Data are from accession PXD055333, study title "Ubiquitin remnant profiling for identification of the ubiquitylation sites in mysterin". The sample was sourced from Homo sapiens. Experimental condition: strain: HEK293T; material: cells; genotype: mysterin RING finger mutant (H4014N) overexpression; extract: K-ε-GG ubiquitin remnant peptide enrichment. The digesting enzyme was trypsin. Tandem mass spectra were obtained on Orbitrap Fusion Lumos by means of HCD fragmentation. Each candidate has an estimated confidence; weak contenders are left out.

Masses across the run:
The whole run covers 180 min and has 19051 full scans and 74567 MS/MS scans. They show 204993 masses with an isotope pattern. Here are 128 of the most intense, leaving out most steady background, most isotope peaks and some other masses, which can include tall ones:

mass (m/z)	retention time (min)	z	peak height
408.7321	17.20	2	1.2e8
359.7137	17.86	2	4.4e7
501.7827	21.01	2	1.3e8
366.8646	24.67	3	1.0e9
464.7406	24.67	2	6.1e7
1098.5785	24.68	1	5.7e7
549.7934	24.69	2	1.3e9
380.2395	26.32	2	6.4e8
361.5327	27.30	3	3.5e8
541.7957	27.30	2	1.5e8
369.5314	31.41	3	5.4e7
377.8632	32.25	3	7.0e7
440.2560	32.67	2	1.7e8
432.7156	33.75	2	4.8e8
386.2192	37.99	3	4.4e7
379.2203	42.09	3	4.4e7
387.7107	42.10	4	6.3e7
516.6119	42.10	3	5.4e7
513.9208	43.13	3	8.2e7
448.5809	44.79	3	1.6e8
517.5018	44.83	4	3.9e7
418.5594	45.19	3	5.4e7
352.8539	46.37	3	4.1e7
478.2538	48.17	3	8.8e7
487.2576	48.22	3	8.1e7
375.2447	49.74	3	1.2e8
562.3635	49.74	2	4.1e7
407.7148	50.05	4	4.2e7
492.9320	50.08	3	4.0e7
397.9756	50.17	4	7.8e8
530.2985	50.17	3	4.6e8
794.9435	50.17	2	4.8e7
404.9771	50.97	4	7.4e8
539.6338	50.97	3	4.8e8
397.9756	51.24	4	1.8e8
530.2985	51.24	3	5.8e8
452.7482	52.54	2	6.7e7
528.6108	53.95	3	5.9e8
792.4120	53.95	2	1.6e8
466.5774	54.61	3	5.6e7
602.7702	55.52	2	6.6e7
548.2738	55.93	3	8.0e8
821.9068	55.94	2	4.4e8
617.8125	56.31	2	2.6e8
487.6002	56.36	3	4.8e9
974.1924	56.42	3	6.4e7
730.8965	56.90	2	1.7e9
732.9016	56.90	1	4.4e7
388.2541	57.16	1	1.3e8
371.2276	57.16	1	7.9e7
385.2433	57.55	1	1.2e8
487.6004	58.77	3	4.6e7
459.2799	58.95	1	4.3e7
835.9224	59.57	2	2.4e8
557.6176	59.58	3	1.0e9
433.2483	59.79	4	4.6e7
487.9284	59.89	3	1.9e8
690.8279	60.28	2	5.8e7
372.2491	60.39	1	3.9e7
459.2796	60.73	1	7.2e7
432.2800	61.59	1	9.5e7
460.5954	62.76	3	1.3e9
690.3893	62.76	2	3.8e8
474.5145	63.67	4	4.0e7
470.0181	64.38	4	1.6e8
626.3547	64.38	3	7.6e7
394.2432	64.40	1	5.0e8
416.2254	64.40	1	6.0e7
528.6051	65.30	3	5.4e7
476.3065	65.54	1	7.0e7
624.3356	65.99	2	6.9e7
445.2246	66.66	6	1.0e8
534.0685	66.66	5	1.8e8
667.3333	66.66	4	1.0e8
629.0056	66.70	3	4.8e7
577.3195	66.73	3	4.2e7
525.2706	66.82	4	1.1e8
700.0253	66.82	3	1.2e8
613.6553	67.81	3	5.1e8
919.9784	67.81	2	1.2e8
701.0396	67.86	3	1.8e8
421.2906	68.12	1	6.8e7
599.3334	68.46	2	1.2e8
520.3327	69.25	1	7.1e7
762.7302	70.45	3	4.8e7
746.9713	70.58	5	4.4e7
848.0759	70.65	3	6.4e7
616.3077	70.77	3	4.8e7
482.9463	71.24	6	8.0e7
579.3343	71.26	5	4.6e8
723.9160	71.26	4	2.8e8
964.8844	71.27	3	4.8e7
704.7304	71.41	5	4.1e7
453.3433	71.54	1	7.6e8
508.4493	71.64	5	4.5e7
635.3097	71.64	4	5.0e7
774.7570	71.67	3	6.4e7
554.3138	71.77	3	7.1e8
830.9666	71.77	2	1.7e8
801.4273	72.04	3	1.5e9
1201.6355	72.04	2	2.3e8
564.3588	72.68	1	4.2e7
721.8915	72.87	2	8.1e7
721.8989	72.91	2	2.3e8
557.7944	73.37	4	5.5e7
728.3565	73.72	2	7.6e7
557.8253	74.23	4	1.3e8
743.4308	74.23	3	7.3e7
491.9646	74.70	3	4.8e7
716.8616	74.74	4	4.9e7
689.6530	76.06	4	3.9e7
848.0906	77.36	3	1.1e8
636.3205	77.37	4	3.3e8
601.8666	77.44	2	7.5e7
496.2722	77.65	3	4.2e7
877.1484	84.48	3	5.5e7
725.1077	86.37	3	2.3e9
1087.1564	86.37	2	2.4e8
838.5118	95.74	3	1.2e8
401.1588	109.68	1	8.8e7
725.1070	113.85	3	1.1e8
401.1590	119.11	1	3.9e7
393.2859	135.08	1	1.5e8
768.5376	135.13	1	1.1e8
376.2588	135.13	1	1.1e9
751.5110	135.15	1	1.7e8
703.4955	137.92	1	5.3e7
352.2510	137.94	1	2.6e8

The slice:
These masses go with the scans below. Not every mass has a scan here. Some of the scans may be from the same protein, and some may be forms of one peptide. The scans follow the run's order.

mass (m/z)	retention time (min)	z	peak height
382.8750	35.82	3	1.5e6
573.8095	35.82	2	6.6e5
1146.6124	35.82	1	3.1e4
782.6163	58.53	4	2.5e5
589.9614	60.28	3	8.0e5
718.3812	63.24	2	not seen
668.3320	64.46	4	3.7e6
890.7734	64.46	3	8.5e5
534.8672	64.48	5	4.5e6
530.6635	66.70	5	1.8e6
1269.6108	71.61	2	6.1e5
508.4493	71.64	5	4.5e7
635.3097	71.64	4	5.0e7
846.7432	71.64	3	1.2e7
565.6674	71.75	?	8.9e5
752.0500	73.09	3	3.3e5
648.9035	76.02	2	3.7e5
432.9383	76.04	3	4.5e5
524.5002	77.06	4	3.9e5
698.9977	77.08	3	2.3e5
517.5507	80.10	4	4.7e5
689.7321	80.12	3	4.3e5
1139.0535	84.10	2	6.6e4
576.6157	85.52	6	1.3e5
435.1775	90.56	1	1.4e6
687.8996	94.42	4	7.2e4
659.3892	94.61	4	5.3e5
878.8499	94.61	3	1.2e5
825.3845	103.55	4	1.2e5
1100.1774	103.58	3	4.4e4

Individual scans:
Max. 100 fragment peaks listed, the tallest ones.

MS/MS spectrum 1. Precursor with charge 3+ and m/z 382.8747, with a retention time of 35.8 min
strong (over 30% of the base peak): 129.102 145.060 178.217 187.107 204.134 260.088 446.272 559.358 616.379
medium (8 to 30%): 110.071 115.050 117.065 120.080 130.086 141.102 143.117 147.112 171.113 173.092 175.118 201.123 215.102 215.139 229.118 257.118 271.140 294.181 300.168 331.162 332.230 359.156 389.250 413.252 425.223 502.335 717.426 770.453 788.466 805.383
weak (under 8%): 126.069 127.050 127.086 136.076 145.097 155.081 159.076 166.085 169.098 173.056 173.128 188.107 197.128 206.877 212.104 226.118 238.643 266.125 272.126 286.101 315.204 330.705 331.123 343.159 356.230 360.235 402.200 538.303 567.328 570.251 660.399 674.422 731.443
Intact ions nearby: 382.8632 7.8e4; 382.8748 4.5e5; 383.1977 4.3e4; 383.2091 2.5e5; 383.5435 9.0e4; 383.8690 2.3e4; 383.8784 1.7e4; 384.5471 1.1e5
Identified fragments: {"147.112": "y1 +K", "204.134": "y2 +G", "446.272": "y3 +K[GG]", "559.358": "y4 +L", "616.379": "y5 +G", "717.426": "y6 +T", "788.466": "y7 +A", "145.060": "b2 +SG", "260.088": "b3 +D", "359.156": "b4 +V", "129.102": "y1-H2O", "130.086": "y1-NH3", "187.107": "y2-NH3", "770.453": "y7-H2O", "127.050": "b2-H2O", "570.251": "b7-H2O", "117.065": "a2", "331.162": "a4", "143.117": "int(VA-CO)", "145.097": "int(AT-CO)", "155.081": "int(AT-H2O)", "159.076": "int(TG)", "171.113": "int(VA)", "173.056": "int(GD)", "173.092": "int(AT)", "215.102": "int(DV)", "272.126": "int(GDV)", "300.168": "int(K[GG]G)", "343.159": "int(GDVA)", "356.230": "int(LK[GG])", "413.252": "int(GLK[GG])"}
Leading candidate: SGDVATGLK[GG]GK
Confidence: near certain, 99%
Other possibilities: none

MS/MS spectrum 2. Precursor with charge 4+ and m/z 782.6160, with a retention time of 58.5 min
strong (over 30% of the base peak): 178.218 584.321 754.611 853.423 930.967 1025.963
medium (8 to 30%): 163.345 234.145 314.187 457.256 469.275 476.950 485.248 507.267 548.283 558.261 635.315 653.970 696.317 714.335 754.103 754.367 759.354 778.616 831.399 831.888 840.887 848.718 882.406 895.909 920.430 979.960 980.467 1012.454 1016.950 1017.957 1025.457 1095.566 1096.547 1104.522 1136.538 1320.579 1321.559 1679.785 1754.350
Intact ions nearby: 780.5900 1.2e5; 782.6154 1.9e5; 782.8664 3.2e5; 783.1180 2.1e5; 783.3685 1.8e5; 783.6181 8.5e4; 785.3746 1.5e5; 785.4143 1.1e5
Identified fragments: {"234.145": "y2 +SK", "507.267": "y4 +C[Carbamidomethyl]L", "635.315": "y5 +Q", "853.423": "y7 +AF", "1095.566": "y8 +K[GG]", "548.283": "y8²⁺", "1679.785": "y13", "1012.454": "y16²⁺ +SEK", "848.718": "y21³⁺", "485.248": "b4", "584.321": "b5 +V", "1104.522": "b10", "1320.579": "b12 +SE", "1016.950": "b18²⁺", "831.399": "y13-H2O²⁺", "831.888": "y13-NH3²⁺", "895.909": "y14-NH3²⁺", "457.256": "a4"}
Leading candidate: LYAHVYGN[Deamidated]GQSEKPDENEK[GG]AFQC[Carbamidomethyl]LSK
Confidence: likely, 80%
Other possibilities: LYAHVYGNGQSEKPDEN[Deamidated]EK[GG]AFQC[Carbamidomethyl]LSK - long shot, 5%

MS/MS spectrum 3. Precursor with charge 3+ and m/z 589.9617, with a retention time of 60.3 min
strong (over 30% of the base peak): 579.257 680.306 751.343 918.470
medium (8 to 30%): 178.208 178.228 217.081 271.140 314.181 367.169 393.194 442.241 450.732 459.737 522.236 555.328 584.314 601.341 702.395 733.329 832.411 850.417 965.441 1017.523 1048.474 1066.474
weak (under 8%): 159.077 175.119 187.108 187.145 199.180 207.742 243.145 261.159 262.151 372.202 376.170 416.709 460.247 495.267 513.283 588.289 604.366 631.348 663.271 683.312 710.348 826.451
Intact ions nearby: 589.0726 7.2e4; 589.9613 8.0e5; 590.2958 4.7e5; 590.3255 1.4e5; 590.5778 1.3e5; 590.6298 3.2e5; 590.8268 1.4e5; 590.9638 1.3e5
Identified fragments: {"175.119": "y1 +R", "262.151": "y2 +S", "393.194": "y3 +M", "522.236": "y4 +E", "579.257": "y5 +G", "680.306": "y6 +T", "751.343": "y7 +A", "376.170": "y7²⁺", "850.417": "y8 +V", "965.441": "y9 +D", "1066.474": "y10 +T", "314.181": "b2 +AK[GG]", "442.241": "b3 +Q", "555.328": "b4 +L", "702.395": "b5 +F", "918.470": "b7 +TD", "459.737": "b7²⁺", "1017.523": "b8 +V", "663.271": "y6-NH3", "733.329": "y7-H2O", "367.169": "y7-H2O²⁺", "832.411": "y8-H2O", "416.709": "y8-H2O²⁺", "1048.474": "y10-H2O", "450.732": "b7-H2O²⁺", "159.077": "int(TG)", "217.081": "int(TD)", "261.159": "int(LF)"}
Leading candidate: AK[GG]QLFTDVATGEMSR
Confidence: near certain, 99%
Other possibilities: none

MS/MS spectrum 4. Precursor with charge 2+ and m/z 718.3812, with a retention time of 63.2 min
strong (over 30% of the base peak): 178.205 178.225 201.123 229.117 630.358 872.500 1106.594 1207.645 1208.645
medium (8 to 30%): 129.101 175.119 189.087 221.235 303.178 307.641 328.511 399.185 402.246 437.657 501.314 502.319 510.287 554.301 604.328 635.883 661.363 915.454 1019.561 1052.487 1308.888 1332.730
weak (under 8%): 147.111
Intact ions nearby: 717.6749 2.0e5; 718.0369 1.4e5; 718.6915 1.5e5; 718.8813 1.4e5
Identified fragments: {"175.119": "y1 +R", "303.178": "y2 +Q", "402.246": "y3 +V", "501.314": "y4 +V", "630.358": "y5 +E", "872.500": "y6 +K[GG]", "1019.561": "y7 +F", "510.287": "y7²⁺", "1106.594": "y8 +S", "1207.645": "y9 +T", "604.328": "y9²⁺", "229.117": "b2 +DI", "399.185": "b4-H2O", "201.123": "a2", "189.087": "int(TS)", "1208.645": "y9 M+1"}
Leading candidate: DITSFK[GG]EVVQR
Confidence: near certain, 99%
Other possibilities: none

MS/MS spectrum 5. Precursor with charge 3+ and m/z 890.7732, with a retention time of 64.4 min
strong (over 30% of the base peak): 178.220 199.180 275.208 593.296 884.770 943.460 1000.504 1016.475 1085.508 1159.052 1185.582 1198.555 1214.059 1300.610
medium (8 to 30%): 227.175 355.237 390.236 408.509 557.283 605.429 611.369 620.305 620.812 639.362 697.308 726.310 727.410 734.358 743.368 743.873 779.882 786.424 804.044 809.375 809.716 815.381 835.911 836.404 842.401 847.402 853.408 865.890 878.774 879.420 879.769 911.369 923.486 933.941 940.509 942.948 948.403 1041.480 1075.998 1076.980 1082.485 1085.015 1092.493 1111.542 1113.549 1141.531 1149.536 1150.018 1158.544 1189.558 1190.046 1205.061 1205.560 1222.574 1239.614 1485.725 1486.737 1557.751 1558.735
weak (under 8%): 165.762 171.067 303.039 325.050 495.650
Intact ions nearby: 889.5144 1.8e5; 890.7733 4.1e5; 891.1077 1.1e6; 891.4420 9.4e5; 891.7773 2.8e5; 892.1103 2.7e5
Identified fragments: {"275.208": "y2 +KK", "390.236": "y3 +D", "727.410": "y6 +HTV", "1000.504": "y9 +GSE", "1185.582": "y11 +GQ", "593.296": "y11²⁺", "1300.610": "y12 +D", "1557.751": "y15 +GSL", "942.948": "y17²⁺ +HW[Trp->Kynurenin]", "1016.475": "y18²⁺ +F", "1085.015": "y19²⁺ +H", "1158.544": "y20²⁺ +F", "1222.574": "y21²⁺ +Q", "815.381": "y21³⁺", "227.175": "b2 +LI", "355.237": "b3 +Q", "639.362": "b5 +FH", "786.424": "b6 +F", "923.486": "b7 +H", "1113.549": "b8 +W[Trp->Kynurenin]", "557.283": "b8²⁺", "1485.725": "b12", "743.368": "b12²⁺", "835.911": "b14²⁺ +GQ", "1198.555": "b21²⁺", "1111.542": "y10-NH3", "933.941": "y17-H2O²⁺", "1075.998": "y19-H2O²⁺", "1149.536": "y20-H2O²⁺", "1150.018": "y20-NH3²⁺", "1214.059": "y21-NH3²⁺", "1239.614": "b10-H2O", "620.305": "b10-H2O²⁺", "734.358": "b12-H2O²⁺", "1189.558": "b21-H2O²⁺", "1190.046": "b21-NH3²⁺", "199.180": "a2", "611.369": "a5", "884.770": "p-H2O³⁺", "620.812": "b10-H2O²⁺ M+1", "743.873": "b12²⁺ M+1", "1085.508": "y19²⁺ M+1", "1486.737": "b12 M+1"}
Leading candidate: LIQFHFHW[Trp->Kynurenin]GSLDGQGSEHTVDKK
Confidence: very likely, 90%
Other possibilities: none

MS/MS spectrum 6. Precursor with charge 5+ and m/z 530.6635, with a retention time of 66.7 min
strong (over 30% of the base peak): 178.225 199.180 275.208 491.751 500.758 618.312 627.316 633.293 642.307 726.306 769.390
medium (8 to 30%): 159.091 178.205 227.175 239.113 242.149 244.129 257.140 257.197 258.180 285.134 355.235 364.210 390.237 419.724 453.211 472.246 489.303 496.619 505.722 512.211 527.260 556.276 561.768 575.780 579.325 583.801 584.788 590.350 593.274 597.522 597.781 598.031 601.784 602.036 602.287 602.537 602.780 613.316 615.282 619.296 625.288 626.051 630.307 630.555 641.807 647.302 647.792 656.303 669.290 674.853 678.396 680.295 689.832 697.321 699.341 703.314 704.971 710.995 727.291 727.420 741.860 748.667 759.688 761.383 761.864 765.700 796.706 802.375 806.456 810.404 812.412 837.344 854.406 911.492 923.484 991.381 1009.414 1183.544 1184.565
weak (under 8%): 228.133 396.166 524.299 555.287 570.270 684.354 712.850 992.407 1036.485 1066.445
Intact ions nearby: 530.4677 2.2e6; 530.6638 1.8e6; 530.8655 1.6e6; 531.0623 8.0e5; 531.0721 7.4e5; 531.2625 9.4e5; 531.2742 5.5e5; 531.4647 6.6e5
Compared with scan 5, this peptide measures about 21.02 Da lighter. Shared peaks include that scan's b2, b3, b7, y2, y3 and y6.
Identified fragments: {"275.208": "y2 +KK", "390.237": "y3 +D", "489.303": "y4 +V", "590.350": "y5 +T", "727.420": "y6 +H", "364.210": "y6²⁺", "472.246": "y8²⁺ +SE", "500.758": "y9²⁺ +G", "556.276": "y10²⁺ +Q[Ammonia-loss]", "584.788": "y11²⁺ +G", "642.307": "y12²⁺ +D", "765.700": "y20³⁺", "227.175": "b2 +LI", "355.235": "b3 +Q", "923.484": "b7", "555.287": "b8²⁺ +W", "583.801": "b9²⁺ +G", "627.316": "b10²⁺ +S", "257.197": "y2-H2O", "258.180": "y2-NH3", "419.724": "y7-H2O²⁺", "491.751": "y9-H2O²⁺", "575.780": "y11-H2O²⁺", "633.293": "y12-H2O²⁺", "689.832": "y13-H2O²⁺", "761.864": "y15-H2O²⁺", "769.390": "b6-NH3", "618.312": "b10-H2O²⁺", "674.853": "b11-H2O²⁺", "199.180": "a2", "527.260": "p-NH3⁵⁺", "239.113": "int(HT)", "242.149": "int(IQ)", "244.129": "int(DK)", "257.140": "int(FH-CO)", "285.134": "int(FH)", "453.211": "int(HTVD)", "159.091": "immonium W"}
Leading candidate: LIQFHFHWGSLDGQ[Ammonia-loss]GSEHTVDKK
Confidence: likely, 75%
Other possibilities: none

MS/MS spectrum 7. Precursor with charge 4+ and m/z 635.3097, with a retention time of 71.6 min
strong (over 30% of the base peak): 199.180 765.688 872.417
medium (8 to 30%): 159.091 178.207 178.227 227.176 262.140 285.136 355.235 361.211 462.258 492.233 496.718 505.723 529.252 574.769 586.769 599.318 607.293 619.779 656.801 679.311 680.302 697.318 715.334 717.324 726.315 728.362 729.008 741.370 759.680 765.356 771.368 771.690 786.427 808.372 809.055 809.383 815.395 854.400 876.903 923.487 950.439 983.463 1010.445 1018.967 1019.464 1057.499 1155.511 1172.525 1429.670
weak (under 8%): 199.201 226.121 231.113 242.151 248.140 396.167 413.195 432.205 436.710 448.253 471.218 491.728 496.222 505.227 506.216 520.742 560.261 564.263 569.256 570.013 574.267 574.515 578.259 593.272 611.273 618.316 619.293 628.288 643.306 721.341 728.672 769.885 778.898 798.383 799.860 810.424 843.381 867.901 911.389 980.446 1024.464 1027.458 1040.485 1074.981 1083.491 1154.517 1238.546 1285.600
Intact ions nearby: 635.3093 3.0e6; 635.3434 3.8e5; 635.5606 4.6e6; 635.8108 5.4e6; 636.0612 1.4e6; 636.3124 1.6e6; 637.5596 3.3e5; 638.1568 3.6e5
Relative to scan 5, this peptide measures about 132.09 Da lighter. The peaks in common include that scan's b2, b3, b6 and b7. Shifted by that mass, divided by the ion's charge: that scan's b14²⁺ to 769.885 (b13²⁺ here), y17²⁺ to 876.903 (y16²⁺ here), y18²⁺ to 950.439 (y17²⁺ here), y19²⁺ to 1018.967 (y18²⁺ here), y21³⁺ to 771.368 (y20³⁺ here).
Identified fragments: {"262.140": "y2 +DK", "361.211": "y3 +V", "462.258": "y4 +T", "599.318": "y5 +H", "728.362": "y6 +E", "815.395": "y7 +S", "872.417": "y8 +G", "436.710": "y8²⁺", "1057.499": "y10 +GQ", "529.252": "y10²⁺", "1172.525": "y11 +D", "586.769": "y11²⁺", "1285.600": "y12 +L", "643.306": "y12²⁺", "1429.670": "y14 +GS", "715.334": "y14²⁺", "808.372": "y15²⁺ +W", "876.903": "y16²⁺ +H", "950.439": "y17²⁺ +F", "1018.967": "y18²⁺ +H", "728.672": "y19³⁺ +F", "771.368": "y20³⁺ +Q", "809.055": "y21³⁺ +I", "227.176": "b2 +LI", "355.235": "b3 +Q", "786.427": "b6 +FHF", "923.487": "b7 +H", "741.370": "b12²⁺", "769.885": "b13²⁺ +G", "854.400": "y8-H2O", "492.233": "y9-NH3²⁺", "520.742": "y10-NH3²⁺", "1154.517": "y11-H2O", "578.259": "y11-NH3²⁺", "799.860": "y15-NH3²⁺", "867.901": "y16-H2O²⁺", "1010.445": "y18-NH3²⁺", "1083.491": "y19-H2O²⁺", "618.316": "b10-H2O²⁺", "199.180": "a2", "242.151": "int(IQ)", "285.136": "int(FH)", "413.195": "int(QFH)", "432.205": "int(FHF)", "471.218": "int(FHW)", "560.261": "int(QFHF)", "159.091": "immonium W", "729.008": "y19³⁺ M+1", "809.383": "y21³⁺ M+1", "1019.464": "y18²⁺ M+1"}
Leading candidate: LIQFHFHWGSLDGQGSEHTVDK
Confidence: near certain, 99%
Other possibilities: none

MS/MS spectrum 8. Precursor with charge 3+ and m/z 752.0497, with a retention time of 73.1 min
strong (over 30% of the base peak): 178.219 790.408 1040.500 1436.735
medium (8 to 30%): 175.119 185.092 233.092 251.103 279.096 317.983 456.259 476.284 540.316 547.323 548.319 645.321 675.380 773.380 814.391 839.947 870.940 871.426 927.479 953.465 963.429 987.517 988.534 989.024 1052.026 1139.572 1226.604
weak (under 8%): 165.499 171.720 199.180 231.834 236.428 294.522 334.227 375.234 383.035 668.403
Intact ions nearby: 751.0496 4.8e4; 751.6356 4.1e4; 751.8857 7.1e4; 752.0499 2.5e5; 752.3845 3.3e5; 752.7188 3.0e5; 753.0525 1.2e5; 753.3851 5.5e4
Identified fragments: {"175.119": "y1 +R", "375.234": "y3 +SL", "476.284": "y4 +T", "547.323": "y5 +A", "675.380": "y6 +Q", "790.408": "y7 +D", "953.465": "y8 +Y", "1040.500": "y9 +S", "1139.572": "y10 +V", "1226.604": "y11 +S", "1436.735": "y13 +PL", "839.947": "y14²⁺ +K[GG]", "988.534": "y17²⁺ +PSL", "279.096": "b2 +YD", "773.380": "y7-NH3", "251.103": "a2", "185.092": "int(PS)", "540.316": "int(PSLK[GG])"}
Leading candidate: YDPSLK[GG]PLSVSYDQATSLR
Confidence: near certain, 99%
Other possibilities: none

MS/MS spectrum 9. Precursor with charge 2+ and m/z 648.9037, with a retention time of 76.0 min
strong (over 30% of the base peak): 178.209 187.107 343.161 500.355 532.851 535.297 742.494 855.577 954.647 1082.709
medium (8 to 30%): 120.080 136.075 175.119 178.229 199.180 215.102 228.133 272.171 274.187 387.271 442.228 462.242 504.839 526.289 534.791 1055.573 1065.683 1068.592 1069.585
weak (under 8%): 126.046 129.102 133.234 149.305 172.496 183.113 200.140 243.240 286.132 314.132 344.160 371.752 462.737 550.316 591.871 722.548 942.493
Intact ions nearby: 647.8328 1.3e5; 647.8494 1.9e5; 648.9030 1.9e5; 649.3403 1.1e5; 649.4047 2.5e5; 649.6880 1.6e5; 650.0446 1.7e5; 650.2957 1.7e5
Identified fragments: {"175.119": "y1 +R", "274.187": "y2 +V", "387.271": "y3 +L", "500.355": "y4 +I", "742.494": "y5 +K[GG]", "371.752": "y5²⁺", "855.577": "y6 +L", "954.647": "y7 +V", "1082.709": "y8 +Q", "215.102": "b2 +DV", "343.161": "b3 +Q", "442.228": "b4 +V", "1065.683": "y8-NH3", "187.107": "a2", "200.140": "int(VQ-CO)", "228.133": "int(VQ)"}
Leading candidate: DVQVLK[GG]ILVR
Confidence: near certain, 99%
Other possibilities: none

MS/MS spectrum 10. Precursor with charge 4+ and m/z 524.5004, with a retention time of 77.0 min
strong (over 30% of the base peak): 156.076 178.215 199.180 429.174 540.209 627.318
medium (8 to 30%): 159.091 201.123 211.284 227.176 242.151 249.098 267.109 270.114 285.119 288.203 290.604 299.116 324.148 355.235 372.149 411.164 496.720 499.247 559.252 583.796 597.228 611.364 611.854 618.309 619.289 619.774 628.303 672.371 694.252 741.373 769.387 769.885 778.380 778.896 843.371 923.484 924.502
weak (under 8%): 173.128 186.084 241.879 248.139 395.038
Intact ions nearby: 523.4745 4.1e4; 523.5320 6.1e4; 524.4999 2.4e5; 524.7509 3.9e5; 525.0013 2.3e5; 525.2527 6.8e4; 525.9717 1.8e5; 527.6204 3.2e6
Compared with scan 7, the neutral mass is about 443.24 Da lighter. The peaks in common include scan 7's b2, b3, b7, b12²⁺ and b13²⁺. Moved by the same mass: that scan's y5 to 156.076 (y1 here), y6 to 285.119 (y2 here), y7 to 372.149 (y3 here), y8 to 429.174 (y4 here).
Identified fragments: {"156.076": "y1 +H", "285.119": "y2 +E", "372.149": "y3 +S", "429.174": "y4 +G", "227.176": "b2 +LI", "355.235": "b3 +Q", "923.484": "b7", "583.796": "b9²⁺ +WG", "627.318": "b10²⁺ +S", "741.373": "b12²⁺ +LD", "769.885": "b13²⁺ +G", "267.109": "y2-H2O", "411.164": "y4-H2O", "540.209": "y5-NH3", "270.114": "y5-H2O²⁺", "597.228": "y6-NH3", "299.116": "y6-NH3²⁺", "618.309": "b10-H2O²⁺", "199.180": "a2", "173.128": "int(SL-CO)", "201.123": "int(SL)", "242.151": "int(IQ)", "324.148": "int(HW)", "159.091": "immonium W"}
Leading candidate: LIQFHFHWGSLDGQGSEH
Confidence: near certain, 99%
Other possibilities: none

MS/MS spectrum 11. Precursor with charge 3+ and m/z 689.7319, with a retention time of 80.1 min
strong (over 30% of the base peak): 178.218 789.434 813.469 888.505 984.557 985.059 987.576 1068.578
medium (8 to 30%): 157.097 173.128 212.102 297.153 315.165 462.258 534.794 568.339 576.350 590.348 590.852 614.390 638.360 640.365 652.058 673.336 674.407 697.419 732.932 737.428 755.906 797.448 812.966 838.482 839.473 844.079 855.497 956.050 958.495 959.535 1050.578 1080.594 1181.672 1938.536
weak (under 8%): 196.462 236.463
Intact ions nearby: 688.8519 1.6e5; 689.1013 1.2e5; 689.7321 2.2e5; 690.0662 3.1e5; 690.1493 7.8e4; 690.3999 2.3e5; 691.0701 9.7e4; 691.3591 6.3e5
Identified fragments: {"462.258": "y4", "674.407": "y6 +VL", "789.434": "y7 +D", "888.505": "y8 +V", "987.576": "y9 +V", "812.966": "y14²⁺", "956.050": "y17²⁺ +SAK", "984.557": "y18²⁺ +G", "157.097": "b2 +VG", "315.165": "b4 +SA", "838.482": "b9", "590.348": "b11²⁺ +K[GG]V", "297.153": "b4-H2O", "638.360": "int(PGLQK[GG])", "737.428": "int(PGLQK[GG]V)", "590.852": "b11²⁺ M+1", "813.469": "y14²⁺ M+1", "985.059": "y18²⁺ M+1"}
Leading candidate: VGSAKPGLQK[GG]VVDVLDSIK
Confidence: near certain, 99%
Other possibilities: none

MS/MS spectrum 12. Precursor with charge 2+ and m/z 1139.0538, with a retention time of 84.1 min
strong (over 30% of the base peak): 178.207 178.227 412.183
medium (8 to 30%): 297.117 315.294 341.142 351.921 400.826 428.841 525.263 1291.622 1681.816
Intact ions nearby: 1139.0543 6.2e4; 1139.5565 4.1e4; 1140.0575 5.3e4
Identified fragments: {"1681.816": "y13", "341.142": "b3 +[Gln->pyro-Glu]-QTQ", "412.183": "b4 +A", "525.263": "b5 +L"}
Leading candidate: [Gln->pyro-Glu]-QTQALADQFEDK[GG]TTSVLER
Confidence: toss-up, 60%
Other possibilities: none

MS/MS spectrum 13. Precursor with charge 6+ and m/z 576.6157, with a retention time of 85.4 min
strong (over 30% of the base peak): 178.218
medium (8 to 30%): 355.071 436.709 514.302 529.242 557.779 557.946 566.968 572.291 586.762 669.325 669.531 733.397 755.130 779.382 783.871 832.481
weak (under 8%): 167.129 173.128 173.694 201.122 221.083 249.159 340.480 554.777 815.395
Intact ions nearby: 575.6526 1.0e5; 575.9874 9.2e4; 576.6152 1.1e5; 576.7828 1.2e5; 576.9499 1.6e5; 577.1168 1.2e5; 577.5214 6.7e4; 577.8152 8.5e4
Against scan 7, the neutral mass is about 916.44 Da heavier. The peaks in common include scan 7's y7, y8²⁺, y10²⁺ and y11²⁺.
Identified fragments: {"815.395": "y7", "436.709": "y8²⁺ +G", "529.242": "y10²⁺ +GQ", "586.762": "y11²⁺ +D"}
Leading candidate: GGPLDGTYRLIQFHFHWGSLDGQGSEHTVDK
Confidence: toss-up, 60%
Other possibilities: none

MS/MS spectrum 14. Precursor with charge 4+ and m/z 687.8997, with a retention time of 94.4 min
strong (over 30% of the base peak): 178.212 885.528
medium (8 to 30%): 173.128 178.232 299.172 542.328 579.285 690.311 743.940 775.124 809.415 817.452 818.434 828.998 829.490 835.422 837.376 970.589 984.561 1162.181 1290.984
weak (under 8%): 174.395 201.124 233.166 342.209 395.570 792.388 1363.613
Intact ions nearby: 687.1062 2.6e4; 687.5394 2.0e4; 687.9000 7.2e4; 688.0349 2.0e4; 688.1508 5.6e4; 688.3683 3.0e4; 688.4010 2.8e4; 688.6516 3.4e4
Identified fragments: {"542.328": "y5", "885.528": "y9", "743.940": "y13²⁺", "828.998": "y15²⁺ +GI", "970.589": "y18²⁺ +AVL", "299.172": "b3 +AVQ", "809.415": "b8", "792.388": "b8-NH3"}
Leading candidate: AVQQPDGLAVLGIFLK[GG]VGSAKPGLQK
Confidence: long shot, 35%
Other possibilities: AVQQPDGLAVLGIFLKVGSAK[GG]PGLQK - long shot, 20%

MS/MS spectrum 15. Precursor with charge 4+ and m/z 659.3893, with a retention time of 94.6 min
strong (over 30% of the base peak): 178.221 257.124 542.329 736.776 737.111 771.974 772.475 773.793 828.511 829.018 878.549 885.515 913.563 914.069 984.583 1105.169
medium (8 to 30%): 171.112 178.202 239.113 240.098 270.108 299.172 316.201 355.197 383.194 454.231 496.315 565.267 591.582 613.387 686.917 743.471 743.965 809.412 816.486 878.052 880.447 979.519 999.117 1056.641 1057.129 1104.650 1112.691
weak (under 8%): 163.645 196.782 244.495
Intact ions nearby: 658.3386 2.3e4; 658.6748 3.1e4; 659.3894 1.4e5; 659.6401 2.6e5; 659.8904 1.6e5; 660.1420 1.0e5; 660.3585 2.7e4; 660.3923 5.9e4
Identified fragments: {"542.329": "y5", "885.515": "y9", "984.583": "y10 +V", "1112.691": "y11 +K", "613.387": "y12²⁺ +L", "686.917": "y13²⁺ +F", "743.471": "y14²⁺ +I", "771.974": "y15²⁺ +G", "828.511": "y16²⁺ +L", "878.052": "y17²⁺ +V", "913.563": "y18²⁺ +A", "1104.650": "y22²⁺", "736.776": "y22³⁺", "171.112": "b2 +AV", "299.172": "b3 +Q", "809.412": "b8", "880.447": "b9 +A", "979.519": "b10 +V", "270.108": "int(PDG)", "383.194": "int(PDGL)", "454.231": "int(PDGLA)", "737.111": "y22³⁺ M+1", "772.475": "y15²⁺ M+1", "829.018": "y16²⁺ M+1", "878.549": "y17²⁺ M+1"}
Leading candidate: AVQQPDGLAVLGIFLKVGSAKPGLQK
Confidence: near certain, 99%
Other possibilities: none

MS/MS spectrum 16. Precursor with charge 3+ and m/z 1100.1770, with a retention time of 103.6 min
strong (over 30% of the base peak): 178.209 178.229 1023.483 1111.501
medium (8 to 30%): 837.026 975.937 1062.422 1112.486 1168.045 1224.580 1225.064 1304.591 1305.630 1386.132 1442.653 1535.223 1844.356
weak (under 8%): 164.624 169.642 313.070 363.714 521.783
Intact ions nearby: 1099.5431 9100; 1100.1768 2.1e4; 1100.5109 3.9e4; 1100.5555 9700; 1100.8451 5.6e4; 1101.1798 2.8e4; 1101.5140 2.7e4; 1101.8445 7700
Identified fragments: {"975.937": "y15²⁺", "1111.501": "y18²⁺ +GDV", "1168.045": "y19²⁺ +L", "1224.580": "y20²⁺ +L", "1304.591": "y21²⁺ +C[Carbamidomethyl]", "1386.132": "y22²⁺ +Y", "1442.653": "y23²⁺ +L"}
Leading candidate: ETPSLYC[Carbamidomethyl]LLGDVLGDHSC[Carbamidomethyl]YDK[GG]AWELSR
Confidence: very likely, 90%
Other possibilities: none

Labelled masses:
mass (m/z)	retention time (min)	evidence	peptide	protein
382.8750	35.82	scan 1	SGDVATGLK[GG]GK	TTC27
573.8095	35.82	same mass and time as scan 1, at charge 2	SGDVATGLK[GG]GK	TTC27
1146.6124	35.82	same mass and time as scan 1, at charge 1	SGDVATGLK[GG]GK	TTC27
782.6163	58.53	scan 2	LYAHVYGN[Deamidated]GQSEKPDENEK[GG]AFQC[Carbamidomethyl]LSK (uncertain)	TTC27
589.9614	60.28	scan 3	AK[GG]QLFTDVATGEMSR	TTC27
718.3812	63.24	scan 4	DITSFK[GG]EVVQR	TTC27
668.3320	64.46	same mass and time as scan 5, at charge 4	LIQFHFHW[Trp->Kynurenin]GSLDGQGSEHTVDKK	CA2
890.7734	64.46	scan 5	LIQFHFHW[Trp->Kynurenin]GSLDGQGSEHTVDKK	CA2
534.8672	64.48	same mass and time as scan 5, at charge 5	LIQFHFHW[Trp->Kynurenin]GSLDGQGSEHTVDKK	CA2
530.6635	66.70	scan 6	LIQFHFHWGSLDGQ[Ammonia-loss]GSEHTVDKK (uncertain)	CA2, if the peptide is right
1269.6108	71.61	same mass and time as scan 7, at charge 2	LIQFHFHWGSLDGQGSEHTVDK	CA2
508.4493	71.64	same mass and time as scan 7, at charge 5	LIQFHFHWGSLDGQGSEHTVDK	CA2
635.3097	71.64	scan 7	LIQFHFHWGSLDGQGSEHTVDK	CA2
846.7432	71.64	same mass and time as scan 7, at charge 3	LIQFHFHWGSLDGQGSEHTVDK	CA2
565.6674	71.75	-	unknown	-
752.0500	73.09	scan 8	YDPSLK[GG]PLSVSYDQATSLR	CA2
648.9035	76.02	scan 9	DVQVLK[GG]ILVR	TTC27
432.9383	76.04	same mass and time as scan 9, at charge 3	DVQVLK[GG]ILVR	TTC27
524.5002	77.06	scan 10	LIQFHFHWGSLDGQGSEH	CA2
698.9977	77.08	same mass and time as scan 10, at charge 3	LIQFHFHWGSLDGQGSEH	CA2
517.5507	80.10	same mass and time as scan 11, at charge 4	VGSAKPGLQK[GG]VVDVLDSIK	CA2
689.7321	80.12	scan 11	VGSAKPGLQK[GG]VVDVLDSIK	CA2
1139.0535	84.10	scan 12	[Gln->pyro-Glu]-QTQALADQFEDK[GG]TTSVLER (uncertain)	TTC27, if the peptide is right
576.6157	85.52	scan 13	GGPLDGTYRLIQFHFHWGSLDGQGSEHTVDK (uncertain)	CA2, if the peptide is right
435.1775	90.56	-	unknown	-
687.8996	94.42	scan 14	AVQQPDGLAVLGIFLK[GG]VGSAKPGLQK (only a guess)	CA2, if the peptide is right
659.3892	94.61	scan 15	AVQQPDGLAVLGIFLKVGSAKPGLQK	CA2
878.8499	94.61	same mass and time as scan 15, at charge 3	AVQQPDGLAVLGIFLKVGSAKPGLQK	CA2
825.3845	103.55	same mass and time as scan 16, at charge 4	ETPSLYC[Carbamidomethyl]LLGDVLGDHSC[Carbamidomethyl]YDK[GG]AWELSR	TTC27
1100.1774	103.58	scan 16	ETPSLYC[Carbamidomethyl]LLGDVLGDHSC[Carbamidomethyl]YDK[GG]AWELSR	TTC27

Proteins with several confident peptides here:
- Scans 1, 2, 3, 4, 9 and 16: 6 peptides of Tetratricopeptide repeat protein 27 (TTC27, Q6P3X3). These scans cover residues 497-523, 664-673, 683-693, 714-739, 753-763 and 802-816 of its 843 residues. Scan 12 may belong here too.
- Scans 5, 7, 8, 10, 11 and 15: 6 peptides of Carbonic anhydrase 2 (CA2, P00918). These scans cover residues 40-58, 90-112 and 133-167 of its 260 residues. Scans 6, 13 and 14 may belong here too.